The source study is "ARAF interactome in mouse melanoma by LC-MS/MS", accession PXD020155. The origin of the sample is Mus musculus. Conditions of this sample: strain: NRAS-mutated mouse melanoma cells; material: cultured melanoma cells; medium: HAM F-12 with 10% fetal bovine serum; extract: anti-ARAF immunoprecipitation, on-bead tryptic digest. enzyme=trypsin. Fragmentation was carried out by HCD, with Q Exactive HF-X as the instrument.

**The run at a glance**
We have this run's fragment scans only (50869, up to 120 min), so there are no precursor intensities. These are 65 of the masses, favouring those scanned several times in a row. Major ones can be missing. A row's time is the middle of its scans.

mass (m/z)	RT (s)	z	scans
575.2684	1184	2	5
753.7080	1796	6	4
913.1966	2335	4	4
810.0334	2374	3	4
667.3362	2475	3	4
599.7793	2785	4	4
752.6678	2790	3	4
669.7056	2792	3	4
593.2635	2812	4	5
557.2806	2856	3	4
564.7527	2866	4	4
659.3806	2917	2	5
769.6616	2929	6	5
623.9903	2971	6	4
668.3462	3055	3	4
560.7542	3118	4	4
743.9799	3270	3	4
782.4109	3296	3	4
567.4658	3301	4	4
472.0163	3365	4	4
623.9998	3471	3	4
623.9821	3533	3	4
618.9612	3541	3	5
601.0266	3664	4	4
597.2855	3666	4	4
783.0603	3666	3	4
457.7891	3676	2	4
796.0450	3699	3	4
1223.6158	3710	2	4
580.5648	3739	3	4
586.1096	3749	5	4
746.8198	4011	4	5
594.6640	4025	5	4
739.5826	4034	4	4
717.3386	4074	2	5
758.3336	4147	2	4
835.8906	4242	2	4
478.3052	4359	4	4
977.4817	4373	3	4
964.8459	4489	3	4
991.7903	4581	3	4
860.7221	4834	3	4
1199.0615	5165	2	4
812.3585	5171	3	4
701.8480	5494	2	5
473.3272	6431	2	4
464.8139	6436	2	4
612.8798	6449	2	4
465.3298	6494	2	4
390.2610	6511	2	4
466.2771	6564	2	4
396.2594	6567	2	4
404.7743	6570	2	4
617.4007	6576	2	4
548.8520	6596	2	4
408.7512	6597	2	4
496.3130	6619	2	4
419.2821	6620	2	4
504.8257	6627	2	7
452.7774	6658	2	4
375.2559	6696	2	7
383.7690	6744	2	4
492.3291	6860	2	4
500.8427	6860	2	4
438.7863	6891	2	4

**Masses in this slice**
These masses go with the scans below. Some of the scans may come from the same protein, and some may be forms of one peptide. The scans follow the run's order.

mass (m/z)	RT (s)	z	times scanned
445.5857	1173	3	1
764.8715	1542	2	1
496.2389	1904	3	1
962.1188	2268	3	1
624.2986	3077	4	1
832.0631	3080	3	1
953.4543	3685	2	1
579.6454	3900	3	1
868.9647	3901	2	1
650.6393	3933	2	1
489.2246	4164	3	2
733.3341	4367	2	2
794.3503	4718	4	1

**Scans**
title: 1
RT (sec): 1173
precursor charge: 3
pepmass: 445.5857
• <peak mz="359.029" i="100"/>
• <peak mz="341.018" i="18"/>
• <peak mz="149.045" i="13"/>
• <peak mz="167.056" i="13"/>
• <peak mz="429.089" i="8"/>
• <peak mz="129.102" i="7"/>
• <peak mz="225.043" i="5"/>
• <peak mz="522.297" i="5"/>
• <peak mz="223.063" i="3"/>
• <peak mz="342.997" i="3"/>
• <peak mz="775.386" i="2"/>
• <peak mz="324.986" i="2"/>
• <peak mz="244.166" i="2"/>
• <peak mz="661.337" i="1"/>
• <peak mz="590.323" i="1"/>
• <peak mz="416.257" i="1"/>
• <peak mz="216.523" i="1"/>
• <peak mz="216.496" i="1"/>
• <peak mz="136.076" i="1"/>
Peak annotations: y5 590.323; y7^2+ +LK 416.257; y9^2+ +PD 522.297; y1-18 129.102; Imm-Y 136.076
Proposed sequence: YKPDLKEASRK (fairly confident, 90%)
Protein: Protein SON (Son, Q9QX47)

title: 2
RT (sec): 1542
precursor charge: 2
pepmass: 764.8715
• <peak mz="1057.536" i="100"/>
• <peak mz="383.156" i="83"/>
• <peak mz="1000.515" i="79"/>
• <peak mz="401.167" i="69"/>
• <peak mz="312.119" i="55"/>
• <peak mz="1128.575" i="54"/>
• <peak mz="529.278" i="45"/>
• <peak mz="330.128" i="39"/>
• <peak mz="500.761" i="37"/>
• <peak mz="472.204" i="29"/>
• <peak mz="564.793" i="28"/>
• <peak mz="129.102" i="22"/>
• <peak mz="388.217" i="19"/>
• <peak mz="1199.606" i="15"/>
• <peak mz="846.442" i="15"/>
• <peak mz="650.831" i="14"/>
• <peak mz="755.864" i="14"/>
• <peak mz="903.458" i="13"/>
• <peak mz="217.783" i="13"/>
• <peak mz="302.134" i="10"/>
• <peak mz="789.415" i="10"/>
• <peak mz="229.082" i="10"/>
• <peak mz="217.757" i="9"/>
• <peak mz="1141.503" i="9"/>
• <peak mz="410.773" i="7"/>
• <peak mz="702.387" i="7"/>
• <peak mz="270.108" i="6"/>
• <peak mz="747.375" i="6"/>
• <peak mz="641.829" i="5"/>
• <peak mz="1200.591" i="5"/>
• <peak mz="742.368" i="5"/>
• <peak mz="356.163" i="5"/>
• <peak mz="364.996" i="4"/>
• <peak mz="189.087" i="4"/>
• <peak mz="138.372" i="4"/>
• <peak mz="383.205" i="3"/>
Peak annotations: y4 388.217; y7 +GTR 702.387; y8 +S 789.415; y9 +G 846.442; y10 +G 903.458; y11 +P 1000.515; y11^2+ 500.761; y12 +G 1057.536; y12^2+ 529.278; y13 +A 1128.575; y13^2+ 564.793; y14 +A 1199.606; y15^2+ +T 650.831; b2 +(ac)-AD 229.082; b3 +T 330.128; b4 +A 401.167; b5 +A 472.204; y1-18 129.102; y15-18^2+ 641.829; b3-18 312.119; b4-18 383.156; a3 302.134; p-18^2+ 755.864
Proposed sequence: (ac)-ADTAAGPGGSGTRPGSK (confident, 99%)
Protein: Transcription initiation factor TFIID subunit 8 (Taf8, Q9EQH4)

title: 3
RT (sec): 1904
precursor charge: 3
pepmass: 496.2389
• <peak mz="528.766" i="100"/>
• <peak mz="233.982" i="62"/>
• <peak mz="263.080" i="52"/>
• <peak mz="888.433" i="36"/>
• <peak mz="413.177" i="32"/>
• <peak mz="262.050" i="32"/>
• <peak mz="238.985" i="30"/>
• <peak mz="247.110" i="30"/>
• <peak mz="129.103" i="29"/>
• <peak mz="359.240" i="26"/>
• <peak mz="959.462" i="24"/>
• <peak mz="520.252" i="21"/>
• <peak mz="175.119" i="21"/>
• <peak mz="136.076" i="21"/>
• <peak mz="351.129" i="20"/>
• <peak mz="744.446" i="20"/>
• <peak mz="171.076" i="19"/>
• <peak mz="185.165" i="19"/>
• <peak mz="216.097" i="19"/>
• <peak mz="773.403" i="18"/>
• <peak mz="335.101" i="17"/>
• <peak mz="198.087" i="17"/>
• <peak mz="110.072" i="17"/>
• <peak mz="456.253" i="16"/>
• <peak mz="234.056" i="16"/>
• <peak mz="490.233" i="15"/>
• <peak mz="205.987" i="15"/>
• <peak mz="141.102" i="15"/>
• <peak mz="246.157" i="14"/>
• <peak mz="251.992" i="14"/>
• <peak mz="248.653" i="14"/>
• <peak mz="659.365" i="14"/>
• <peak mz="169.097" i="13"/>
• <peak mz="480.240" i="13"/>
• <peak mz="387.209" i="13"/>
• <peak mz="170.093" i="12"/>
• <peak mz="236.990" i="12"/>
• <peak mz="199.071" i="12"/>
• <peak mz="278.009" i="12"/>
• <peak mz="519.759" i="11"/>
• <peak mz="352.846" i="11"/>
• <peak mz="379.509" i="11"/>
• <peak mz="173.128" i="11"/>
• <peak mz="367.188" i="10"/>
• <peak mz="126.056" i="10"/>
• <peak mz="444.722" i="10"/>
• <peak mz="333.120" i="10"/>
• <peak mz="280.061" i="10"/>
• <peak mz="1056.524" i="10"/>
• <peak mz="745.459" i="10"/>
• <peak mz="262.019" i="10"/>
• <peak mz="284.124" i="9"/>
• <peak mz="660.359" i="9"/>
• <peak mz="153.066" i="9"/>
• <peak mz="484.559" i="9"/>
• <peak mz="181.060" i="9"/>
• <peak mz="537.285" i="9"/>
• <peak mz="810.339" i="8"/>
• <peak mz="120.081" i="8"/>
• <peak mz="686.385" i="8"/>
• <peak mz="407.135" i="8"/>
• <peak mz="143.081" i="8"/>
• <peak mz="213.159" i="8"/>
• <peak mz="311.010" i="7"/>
Peak annotations: y1 +R 175.119; y2 +A 246.157; y3 +L 359.240; y4^2+ +H 248.653; y5 +Y 659.365; y6 +N 773.403; y6^2+ 387.209; y7 +D 888.433; y7^2+ 444.722; y8 +A 959.462; y8^2+ 480.240; y9 +P 1056.524; y9^2+ 528.766; b2 +QS 216.097; y9-18^2+ 519.759; y9-17^2+ 520.252; b2-18 198.087; b2-17 199.071; b4-18 413.177; b8-18 810.339; p-18^3+ 490.233; internal PA-28 141.102; internal PA 169.097; internal PAD 284.124; Imm-H 110.072; Imm-Y 136.076
Proposed sequence: QSTNPADNYHLAR (confident, 99%)
Protein: Transcription initiation factor TFIID subunit 8 (Taf8, Q9EQH4)

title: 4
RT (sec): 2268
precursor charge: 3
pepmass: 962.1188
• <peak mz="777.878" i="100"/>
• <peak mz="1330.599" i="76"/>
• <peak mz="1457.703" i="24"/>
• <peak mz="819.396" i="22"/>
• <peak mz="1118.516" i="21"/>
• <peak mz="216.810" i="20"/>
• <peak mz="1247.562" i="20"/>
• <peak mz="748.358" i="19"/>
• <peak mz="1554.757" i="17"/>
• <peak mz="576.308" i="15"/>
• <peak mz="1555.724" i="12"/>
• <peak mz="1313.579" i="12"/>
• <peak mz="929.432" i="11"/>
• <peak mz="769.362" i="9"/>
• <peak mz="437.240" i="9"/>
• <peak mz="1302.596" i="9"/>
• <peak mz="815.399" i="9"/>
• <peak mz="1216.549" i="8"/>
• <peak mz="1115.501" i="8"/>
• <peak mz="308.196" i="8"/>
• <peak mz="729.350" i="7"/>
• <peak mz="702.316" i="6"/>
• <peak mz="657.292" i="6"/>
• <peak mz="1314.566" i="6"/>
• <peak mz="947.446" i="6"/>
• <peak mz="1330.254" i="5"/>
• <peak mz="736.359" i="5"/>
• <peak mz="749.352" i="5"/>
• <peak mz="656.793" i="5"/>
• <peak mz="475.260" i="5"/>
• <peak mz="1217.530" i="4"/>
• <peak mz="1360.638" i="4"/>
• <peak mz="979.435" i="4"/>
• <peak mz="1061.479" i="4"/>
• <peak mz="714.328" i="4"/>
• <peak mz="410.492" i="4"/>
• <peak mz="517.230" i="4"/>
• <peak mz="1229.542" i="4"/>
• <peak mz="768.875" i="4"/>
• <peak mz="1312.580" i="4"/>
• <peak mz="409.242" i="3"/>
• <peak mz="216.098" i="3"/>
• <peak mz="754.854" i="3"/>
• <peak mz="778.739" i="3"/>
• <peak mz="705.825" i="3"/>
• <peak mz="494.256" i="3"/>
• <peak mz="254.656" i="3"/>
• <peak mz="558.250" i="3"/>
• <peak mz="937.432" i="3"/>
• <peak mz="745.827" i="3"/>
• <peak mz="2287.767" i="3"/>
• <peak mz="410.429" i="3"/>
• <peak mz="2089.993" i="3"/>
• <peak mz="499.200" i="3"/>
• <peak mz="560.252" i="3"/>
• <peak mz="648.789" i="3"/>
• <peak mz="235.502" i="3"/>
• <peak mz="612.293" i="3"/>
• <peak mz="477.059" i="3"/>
Peak annotations: y5 475.260; y6 +T 576.308; y8 +GD 748.358; y9 +A 819.396; y10 +Q 947.446; y11 +N 1061.479; y12 +G 1118.516; y13 +E 1247.562; y14 +I 1360.638; y15 +P 1457.703; y15^2+ 729.350; y16 +P 1554.757; y16^2+ 777.878; b5 517.230; b7 +GQ 702.316; b8 +L 815.399; b9 +N 929.432; b11 +GE 1115.501; b11^2+ 558.250; b12 +T 1216.549; b13 +N 1330.599; b14^2+ +P 714.328; y13-18 1229.542; y16-18^2+ 768.875; y16-17^2+ 769.362; b13-18 1312.580; b13-17 1313.579; b13-18^2+ 656.793; b13-17^2+ 657.292; b14-17^2+ 705.825; a13 1302.596; internal TN 216.098; internal PPI 308.196; internal PPIE 437.240; internal PPIEG 494.256
Proposed sequence: SGRSEGQLNGETNPPIEGNQAGDTAASAR (confident, 99%)
Protein: Protein SON (Son, Q9QX47)

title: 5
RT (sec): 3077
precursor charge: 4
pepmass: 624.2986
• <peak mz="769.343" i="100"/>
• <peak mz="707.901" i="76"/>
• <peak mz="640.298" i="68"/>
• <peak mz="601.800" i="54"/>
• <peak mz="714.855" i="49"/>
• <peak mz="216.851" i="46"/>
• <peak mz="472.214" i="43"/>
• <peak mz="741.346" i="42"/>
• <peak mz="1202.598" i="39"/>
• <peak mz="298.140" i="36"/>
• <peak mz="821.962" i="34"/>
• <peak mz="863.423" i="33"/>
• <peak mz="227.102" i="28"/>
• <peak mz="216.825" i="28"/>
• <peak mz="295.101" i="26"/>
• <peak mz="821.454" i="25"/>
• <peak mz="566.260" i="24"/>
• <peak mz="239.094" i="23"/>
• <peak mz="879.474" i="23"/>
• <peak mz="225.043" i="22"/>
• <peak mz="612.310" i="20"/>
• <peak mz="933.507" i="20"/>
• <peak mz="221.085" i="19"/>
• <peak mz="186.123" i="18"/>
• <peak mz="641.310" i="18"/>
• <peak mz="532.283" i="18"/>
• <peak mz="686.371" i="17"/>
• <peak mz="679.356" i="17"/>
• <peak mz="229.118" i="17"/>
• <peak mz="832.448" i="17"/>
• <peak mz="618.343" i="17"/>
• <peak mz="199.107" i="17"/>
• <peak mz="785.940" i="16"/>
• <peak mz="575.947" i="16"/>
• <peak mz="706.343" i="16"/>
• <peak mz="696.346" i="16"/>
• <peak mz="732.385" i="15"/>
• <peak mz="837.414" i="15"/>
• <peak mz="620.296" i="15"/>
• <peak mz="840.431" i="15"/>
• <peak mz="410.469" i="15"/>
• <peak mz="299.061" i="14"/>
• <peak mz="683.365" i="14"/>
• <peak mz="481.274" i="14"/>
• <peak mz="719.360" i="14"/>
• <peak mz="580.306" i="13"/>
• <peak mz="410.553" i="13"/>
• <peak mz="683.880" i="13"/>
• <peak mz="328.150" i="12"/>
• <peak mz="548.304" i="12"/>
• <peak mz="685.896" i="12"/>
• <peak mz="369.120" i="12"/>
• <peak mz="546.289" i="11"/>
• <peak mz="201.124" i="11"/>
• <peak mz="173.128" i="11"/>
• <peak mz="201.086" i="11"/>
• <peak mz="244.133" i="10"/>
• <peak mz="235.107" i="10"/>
Peak annotations: y5 618.343; y10 1202.598; y10^2+ 601.800; y12^2+ +PE 714.855; y15^2+ +PAE 863.423; y15^3+ 575.947; b4 472.214; b6 +PA 640.298; b7 +E 769.343; y2-18 244.133; y12-17^2+ 706.343; a6 612.310; a7 741.346; internal EPA 298.140; internal EPT 328.150
Proposed sequence: RGEEPAEPAEPEPTEAWKDLDK (fairly confident, 90%)
Protein: a variant or close relative of Protein 4.1 (Epb41, P48193)

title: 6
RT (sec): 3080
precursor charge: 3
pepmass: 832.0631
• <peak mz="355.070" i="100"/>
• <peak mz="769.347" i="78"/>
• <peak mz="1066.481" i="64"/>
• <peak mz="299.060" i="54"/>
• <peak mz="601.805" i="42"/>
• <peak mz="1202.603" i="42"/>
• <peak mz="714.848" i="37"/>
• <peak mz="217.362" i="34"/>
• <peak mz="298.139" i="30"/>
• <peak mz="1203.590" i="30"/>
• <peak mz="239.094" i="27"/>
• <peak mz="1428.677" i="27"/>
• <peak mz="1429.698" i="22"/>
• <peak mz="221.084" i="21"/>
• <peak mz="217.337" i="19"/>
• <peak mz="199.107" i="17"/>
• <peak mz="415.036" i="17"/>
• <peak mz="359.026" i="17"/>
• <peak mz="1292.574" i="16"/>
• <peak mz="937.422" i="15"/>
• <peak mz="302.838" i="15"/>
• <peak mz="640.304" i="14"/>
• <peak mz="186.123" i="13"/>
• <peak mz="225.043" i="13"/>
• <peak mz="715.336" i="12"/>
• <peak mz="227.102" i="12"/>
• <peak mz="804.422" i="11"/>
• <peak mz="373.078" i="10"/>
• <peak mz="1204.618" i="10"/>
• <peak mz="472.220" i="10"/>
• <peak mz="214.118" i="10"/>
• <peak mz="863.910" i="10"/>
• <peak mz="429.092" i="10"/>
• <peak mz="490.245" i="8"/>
Same neutral mass as scan 5, at another charge and at about the same time. Shared peaks include that scan's b4, b6, b7, y10, y10^2+ and y12^2+.
Peak annotations: y4 490.245; y6 +WK 804.422; y10 1202.603; y10^2+ 601.805; y12 +PE 1428.677; y12^2+ 714.848; b4 472.220; b6 +PA 640.304; b7 +E 769.347; b9 +PA 937.422; b10 +E 1066.481; b12 +PE 1292.574; internal PT 199.107; internal EP 227.102; internal EPA 298.139
Proposed sequence: RGEEPAEPAEPEPTEAWKDLDK (fairly confident, 90%)
Protein: a variant or close relative of Protein 4.1 (Epb41, P48193)

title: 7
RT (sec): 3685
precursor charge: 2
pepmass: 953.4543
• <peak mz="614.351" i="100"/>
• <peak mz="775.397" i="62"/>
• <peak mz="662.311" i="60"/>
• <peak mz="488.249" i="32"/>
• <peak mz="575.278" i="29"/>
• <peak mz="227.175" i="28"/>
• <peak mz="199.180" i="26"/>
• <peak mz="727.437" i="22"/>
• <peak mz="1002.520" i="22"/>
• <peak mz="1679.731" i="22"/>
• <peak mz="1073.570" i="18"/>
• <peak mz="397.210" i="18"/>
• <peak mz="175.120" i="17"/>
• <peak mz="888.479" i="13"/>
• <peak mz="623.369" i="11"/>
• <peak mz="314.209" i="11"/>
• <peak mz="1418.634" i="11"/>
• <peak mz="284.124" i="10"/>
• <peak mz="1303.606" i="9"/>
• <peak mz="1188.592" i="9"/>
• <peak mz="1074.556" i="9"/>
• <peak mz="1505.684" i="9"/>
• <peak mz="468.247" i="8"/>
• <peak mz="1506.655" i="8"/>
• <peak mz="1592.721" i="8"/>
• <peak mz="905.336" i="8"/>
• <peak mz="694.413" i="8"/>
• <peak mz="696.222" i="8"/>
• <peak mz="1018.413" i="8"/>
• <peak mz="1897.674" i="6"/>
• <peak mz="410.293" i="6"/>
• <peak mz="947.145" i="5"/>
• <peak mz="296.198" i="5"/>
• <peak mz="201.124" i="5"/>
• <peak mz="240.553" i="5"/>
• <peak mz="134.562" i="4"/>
Peak annotations: y1 +R 175.120; y4 +PTD 488.249; y5 +S 575.278; y6 +S 662.311; y7 +L 775.397; y8 +I 888.479; y9 +N 1002.520; y10 +A 1073.570; y11 +D 1188.592; y12 +D 1303.606; y13 +D 1418.634; y14 +S 1505.684; y15 +S 1592.721; y16 +S 1679.731; b2 +LL 227.175; b3 +S 314.209; b10 1018.413; b3-18 296.198; a2 199.180; internal LS 201.124
Proposed sequence: LLSSSDDDANILSSPTDR (confident, 99%)
Protein: Mediator of RNA polymerase II transcription subunit 24 (Med24, Q99K74)

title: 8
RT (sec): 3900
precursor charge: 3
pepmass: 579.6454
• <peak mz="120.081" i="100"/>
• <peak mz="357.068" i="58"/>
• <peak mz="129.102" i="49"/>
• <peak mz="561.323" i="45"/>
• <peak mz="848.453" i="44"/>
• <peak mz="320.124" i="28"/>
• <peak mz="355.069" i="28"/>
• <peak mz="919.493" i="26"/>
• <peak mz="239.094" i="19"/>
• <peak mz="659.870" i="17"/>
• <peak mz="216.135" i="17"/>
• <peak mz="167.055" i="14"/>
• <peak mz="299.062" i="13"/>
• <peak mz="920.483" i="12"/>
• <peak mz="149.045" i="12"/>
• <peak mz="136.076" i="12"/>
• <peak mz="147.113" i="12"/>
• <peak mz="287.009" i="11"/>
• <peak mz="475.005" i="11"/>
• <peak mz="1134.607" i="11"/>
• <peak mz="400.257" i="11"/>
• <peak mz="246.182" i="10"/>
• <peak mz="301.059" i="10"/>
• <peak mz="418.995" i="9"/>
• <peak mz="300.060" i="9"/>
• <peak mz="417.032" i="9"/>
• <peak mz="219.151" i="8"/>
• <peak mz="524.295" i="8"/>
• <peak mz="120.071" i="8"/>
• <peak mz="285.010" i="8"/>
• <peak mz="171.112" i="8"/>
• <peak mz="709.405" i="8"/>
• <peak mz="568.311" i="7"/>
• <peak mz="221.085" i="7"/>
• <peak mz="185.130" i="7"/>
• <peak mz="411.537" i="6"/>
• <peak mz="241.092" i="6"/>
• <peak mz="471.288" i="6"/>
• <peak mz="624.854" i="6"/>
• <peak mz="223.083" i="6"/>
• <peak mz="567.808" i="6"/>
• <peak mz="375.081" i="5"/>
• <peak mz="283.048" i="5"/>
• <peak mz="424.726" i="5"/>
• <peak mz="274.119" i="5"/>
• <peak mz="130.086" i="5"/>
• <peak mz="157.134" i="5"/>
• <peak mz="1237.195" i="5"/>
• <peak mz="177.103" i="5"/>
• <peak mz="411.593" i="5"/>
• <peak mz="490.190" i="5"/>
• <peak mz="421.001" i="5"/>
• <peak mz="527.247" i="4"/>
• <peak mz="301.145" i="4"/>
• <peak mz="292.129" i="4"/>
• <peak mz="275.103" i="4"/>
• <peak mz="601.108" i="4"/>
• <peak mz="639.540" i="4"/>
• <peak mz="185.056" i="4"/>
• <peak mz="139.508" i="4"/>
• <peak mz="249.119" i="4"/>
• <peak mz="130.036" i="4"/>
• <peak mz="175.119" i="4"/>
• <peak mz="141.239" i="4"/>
Peak annotations: y1 +K 147.113; y2 +V 246.182; y7 848.453; y7^2+ 424.726; y8 +A 919.493; y9^2+ +K 524.295; y10 +S 1134.607; y10^2+ 567.808; y12^2+ +AL 659.870; y13^2+ +V 709.405; b3 +DGF 320.124; y1-18 129.102; y1-17 130.086; a3 292.129; internal ALSK 400.257; internal PDNY 490.190; Imm-F 120.081; Imm-Y 136.076; y10^2+ isotope 568.311
Proposed sequence: DGFVALSKAPDNYIVK (confident, 99%)
Protein: ATP-dependent RNA helicase DDX1 (Ddx1, Q91VR5)

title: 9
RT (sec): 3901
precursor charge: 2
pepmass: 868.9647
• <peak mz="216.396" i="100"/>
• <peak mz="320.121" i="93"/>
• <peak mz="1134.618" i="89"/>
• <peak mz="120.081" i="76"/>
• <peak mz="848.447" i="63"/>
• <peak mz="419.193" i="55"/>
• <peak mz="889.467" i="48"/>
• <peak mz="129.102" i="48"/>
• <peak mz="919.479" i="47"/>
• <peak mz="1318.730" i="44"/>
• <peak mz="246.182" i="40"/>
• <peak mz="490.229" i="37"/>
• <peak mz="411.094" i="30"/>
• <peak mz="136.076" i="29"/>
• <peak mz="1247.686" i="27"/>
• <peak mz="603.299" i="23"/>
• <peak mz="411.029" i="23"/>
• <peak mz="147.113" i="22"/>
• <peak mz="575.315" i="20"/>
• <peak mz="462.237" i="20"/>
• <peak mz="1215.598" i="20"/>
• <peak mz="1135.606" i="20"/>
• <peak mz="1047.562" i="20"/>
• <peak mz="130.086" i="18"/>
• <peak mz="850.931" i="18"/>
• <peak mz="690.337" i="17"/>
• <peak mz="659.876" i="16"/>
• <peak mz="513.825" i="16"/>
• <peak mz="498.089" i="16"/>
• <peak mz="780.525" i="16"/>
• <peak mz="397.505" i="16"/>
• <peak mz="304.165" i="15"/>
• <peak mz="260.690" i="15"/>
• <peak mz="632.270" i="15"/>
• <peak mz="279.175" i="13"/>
Same neutral mass as scan 8, in a different charge state and at about the same time. Recurring here: scan 8's b3, y1, y2, y7, y8, y10 and y12^2+.
Peak annotations: y1 +K 147.113; y2 +V 246.182; y7 848.447; y8 +A 919.479; y10 +SK 1134.618; y11 +L 1247.686; y12 +A 1318.730; y12^2+ 659.876; b3 +DGF 320.121; b4 +V 419.193; b5 +A 490.229; b7 +LS 690.337; b9 +KA 889.467; b12 +PDN 1215.598; y1-18 129.102; y1-17 130.086; a5 462.237; internal GFV 304.165; Imm-F 120.081; Imm-Y 136.076
Proposed sequence: DGFVALSKAPDNYIVK (confident, 99%)
Protein: ATP-dependent RNA helicase DDX1 (Ddx1, Q91VR5)

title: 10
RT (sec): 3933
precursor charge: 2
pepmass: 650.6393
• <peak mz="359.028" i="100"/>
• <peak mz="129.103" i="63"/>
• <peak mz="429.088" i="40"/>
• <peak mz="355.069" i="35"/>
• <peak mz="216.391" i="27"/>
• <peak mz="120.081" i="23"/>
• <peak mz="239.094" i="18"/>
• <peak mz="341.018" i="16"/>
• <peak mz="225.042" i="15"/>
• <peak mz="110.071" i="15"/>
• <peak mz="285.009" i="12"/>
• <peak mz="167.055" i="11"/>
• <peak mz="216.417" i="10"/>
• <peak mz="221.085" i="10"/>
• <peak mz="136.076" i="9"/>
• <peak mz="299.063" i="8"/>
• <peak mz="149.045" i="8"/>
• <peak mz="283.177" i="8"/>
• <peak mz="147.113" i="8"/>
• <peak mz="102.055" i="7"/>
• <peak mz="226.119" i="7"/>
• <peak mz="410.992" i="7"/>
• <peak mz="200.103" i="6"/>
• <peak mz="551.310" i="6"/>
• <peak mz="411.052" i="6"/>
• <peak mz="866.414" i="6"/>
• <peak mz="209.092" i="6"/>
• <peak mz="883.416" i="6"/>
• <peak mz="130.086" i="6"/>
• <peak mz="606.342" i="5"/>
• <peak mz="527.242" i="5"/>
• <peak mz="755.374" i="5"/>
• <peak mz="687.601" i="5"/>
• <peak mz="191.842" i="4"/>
Peak annotations: no ion series assigned
Proposed sequence: no reliable match

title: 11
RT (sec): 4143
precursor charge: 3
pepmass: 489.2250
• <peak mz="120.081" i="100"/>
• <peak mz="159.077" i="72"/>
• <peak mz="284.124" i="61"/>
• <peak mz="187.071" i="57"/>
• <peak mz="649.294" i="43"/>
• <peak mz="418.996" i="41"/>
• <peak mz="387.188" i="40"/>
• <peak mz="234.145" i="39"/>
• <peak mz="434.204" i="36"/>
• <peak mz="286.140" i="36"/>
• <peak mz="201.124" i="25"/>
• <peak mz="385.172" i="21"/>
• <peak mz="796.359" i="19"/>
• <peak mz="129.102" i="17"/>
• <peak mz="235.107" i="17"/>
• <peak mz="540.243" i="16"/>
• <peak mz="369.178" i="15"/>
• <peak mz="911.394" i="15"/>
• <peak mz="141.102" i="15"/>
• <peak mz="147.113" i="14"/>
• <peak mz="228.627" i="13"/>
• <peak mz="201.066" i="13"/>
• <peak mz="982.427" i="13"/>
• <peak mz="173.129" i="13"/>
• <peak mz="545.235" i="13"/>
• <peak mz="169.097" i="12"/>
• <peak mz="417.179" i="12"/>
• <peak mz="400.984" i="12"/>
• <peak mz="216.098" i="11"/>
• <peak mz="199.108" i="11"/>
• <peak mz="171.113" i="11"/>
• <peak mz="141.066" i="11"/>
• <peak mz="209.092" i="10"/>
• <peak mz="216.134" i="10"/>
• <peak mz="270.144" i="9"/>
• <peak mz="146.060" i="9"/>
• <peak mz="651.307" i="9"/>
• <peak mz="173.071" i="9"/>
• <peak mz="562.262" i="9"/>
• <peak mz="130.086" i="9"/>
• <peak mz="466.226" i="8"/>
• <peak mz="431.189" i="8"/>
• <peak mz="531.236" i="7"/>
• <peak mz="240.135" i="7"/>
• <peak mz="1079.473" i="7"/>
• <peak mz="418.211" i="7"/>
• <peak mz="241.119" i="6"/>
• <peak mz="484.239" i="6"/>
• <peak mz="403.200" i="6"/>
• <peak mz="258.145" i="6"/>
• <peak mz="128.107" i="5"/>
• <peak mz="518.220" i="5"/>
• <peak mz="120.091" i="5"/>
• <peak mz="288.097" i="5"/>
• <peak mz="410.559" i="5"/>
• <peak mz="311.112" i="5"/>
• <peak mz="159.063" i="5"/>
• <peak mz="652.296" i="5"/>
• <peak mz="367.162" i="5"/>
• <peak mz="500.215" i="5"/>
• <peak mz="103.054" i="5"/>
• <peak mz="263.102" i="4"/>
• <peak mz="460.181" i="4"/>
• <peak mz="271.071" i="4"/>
Peak annotations: y7^2+ 434.204; y8 +D 982.427; b2 +TP 199.108; b5 +TPS 484.239; b10 1079.473; b5-18 466.226; a2 171.113
Proposed sequence: TPTPSDLYCTDPR (tentative, 50%) / SAVEEMEAEEAAAK as its M+1 isotope (doubtful, 10%)
The evidence is split between these peptides.
Protein: Apical junction component 1 homolog (Ajm1, A2AJA9), if the peptide is right

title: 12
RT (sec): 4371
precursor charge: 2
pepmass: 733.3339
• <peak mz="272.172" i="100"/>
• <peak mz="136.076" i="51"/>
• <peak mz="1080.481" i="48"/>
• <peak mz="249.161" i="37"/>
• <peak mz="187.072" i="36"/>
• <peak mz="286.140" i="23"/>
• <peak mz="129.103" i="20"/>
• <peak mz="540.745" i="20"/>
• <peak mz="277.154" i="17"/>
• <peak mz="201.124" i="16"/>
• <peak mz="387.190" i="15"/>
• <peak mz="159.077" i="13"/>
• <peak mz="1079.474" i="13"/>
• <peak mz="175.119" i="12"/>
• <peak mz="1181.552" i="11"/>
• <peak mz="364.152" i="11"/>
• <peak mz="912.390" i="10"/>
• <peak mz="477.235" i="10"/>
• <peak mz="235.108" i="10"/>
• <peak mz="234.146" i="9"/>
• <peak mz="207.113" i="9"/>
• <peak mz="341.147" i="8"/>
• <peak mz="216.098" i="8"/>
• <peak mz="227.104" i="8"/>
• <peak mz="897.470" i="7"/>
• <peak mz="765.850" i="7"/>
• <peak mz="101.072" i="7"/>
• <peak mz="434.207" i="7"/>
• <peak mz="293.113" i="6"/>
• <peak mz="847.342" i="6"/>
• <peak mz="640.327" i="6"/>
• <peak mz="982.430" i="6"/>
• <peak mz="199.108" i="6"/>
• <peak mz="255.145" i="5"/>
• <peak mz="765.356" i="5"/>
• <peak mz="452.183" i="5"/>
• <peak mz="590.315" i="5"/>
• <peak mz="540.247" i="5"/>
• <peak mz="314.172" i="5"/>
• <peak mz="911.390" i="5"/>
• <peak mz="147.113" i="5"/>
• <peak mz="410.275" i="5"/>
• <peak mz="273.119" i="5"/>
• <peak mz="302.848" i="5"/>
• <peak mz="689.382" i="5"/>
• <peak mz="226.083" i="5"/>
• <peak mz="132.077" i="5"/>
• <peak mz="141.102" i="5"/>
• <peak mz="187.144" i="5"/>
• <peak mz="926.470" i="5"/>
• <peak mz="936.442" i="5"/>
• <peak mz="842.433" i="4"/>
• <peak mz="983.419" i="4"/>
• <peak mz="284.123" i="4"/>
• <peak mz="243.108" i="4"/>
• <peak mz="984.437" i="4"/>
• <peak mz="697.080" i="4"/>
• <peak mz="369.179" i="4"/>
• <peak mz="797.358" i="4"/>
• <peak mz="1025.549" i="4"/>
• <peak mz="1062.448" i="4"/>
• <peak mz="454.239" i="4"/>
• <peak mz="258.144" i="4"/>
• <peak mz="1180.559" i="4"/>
Peak annotations: y1 +R 175.119; y2 +P 272.172; y7^2+ 434.207; y8 +D 982.430; y9^2+ +P 540.247; b2 +TP 199.108; b4 +TS 387.190; b10 1079.474; y2-17 255.145; y9-17 1062.448; b4-18 369.179; internal PTS 286.140; Imm-Y 136.076
Proposed sequence: TPTSPDLYCTDPR (tentative, 55%) / TPTPSDLYCTDPR (doubtful, 20%)
These differ by one swap of neighbours.

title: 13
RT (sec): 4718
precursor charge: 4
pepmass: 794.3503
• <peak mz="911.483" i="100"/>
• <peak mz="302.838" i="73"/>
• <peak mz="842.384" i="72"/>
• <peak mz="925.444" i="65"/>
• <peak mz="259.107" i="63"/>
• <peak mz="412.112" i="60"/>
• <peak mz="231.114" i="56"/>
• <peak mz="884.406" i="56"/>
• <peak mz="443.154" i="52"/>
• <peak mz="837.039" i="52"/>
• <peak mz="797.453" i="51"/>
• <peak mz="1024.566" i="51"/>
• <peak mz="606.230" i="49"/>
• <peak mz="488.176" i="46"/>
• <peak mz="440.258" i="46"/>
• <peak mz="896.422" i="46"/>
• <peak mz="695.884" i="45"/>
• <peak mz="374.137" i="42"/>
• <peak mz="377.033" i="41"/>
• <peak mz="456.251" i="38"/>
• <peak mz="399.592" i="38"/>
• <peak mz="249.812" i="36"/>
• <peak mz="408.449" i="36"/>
Peak annotations: y4 440.258; y8 911.483; y8^2+ 456.251; y9 +L 1024.566; y23^3+ 896.422; b2 +(pyro)-QF 259.107; b3 +D 374.137; b4 +N 488.176; a2 231.114
Proposed sequence: (pyro)-QFDNYGEEFTM(ox)HDTIGCYLDIDKGHVK (tentative, 60%)
Protein: ATP-dependent RNA helicase DDX1 (Ddx1, Q91VR5), if the peptide is right

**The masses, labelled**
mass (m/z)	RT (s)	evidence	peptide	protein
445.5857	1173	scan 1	YKPDLKEASRK	Son
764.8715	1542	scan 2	(ac)-ADTAAGPGGSGTRPGSK	Taf8
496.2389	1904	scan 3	QSTNPADNYHLAR	Taf8
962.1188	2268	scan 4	SGRSEGQLNGETNPPIEGNQAGDTAASAR	Son
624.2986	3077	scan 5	RGEEPAEPAEPEPTEAWKDLDK	a variant or close relative of Epb41
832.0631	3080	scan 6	RGEEPAEPAEPEPTEAWKDLDK	a variant or close relative of Epb41
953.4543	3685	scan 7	LLSSSDDDANILSSPTDR	Med24
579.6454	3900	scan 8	DGFVALSKAPDNYIVK	Ddx1
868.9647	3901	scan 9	DGFVALSKAPDNYIVK	Ddx1
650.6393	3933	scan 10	not assigned	-
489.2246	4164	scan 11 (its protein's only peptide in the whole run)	TPTPSDLYCTDPR (only a guess)	Ajm1, if the peptide is right (rests on one peptide)
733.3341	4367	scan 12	TPTSPDLYCTDPR (uncertain)	-
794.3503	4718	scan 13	(pyro)-QFDNYGEEFTM(ox)HDTIGCYLDIDKGHVK (uncertain)	Ddx1, if the peptide is right

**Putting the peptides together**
- Scans 1 and 4: 2 peptides of Protein SON (Son, Q9QX47). These scans cover residues 26-54 and 79-89 of its 2444 residues.
- Scans 2 and 3: 2 peptides of Transcription initiation factor TFIID subunit 8 (Taf8, Q9EQH4). These scans cover residues 2-31 of its 308 residues.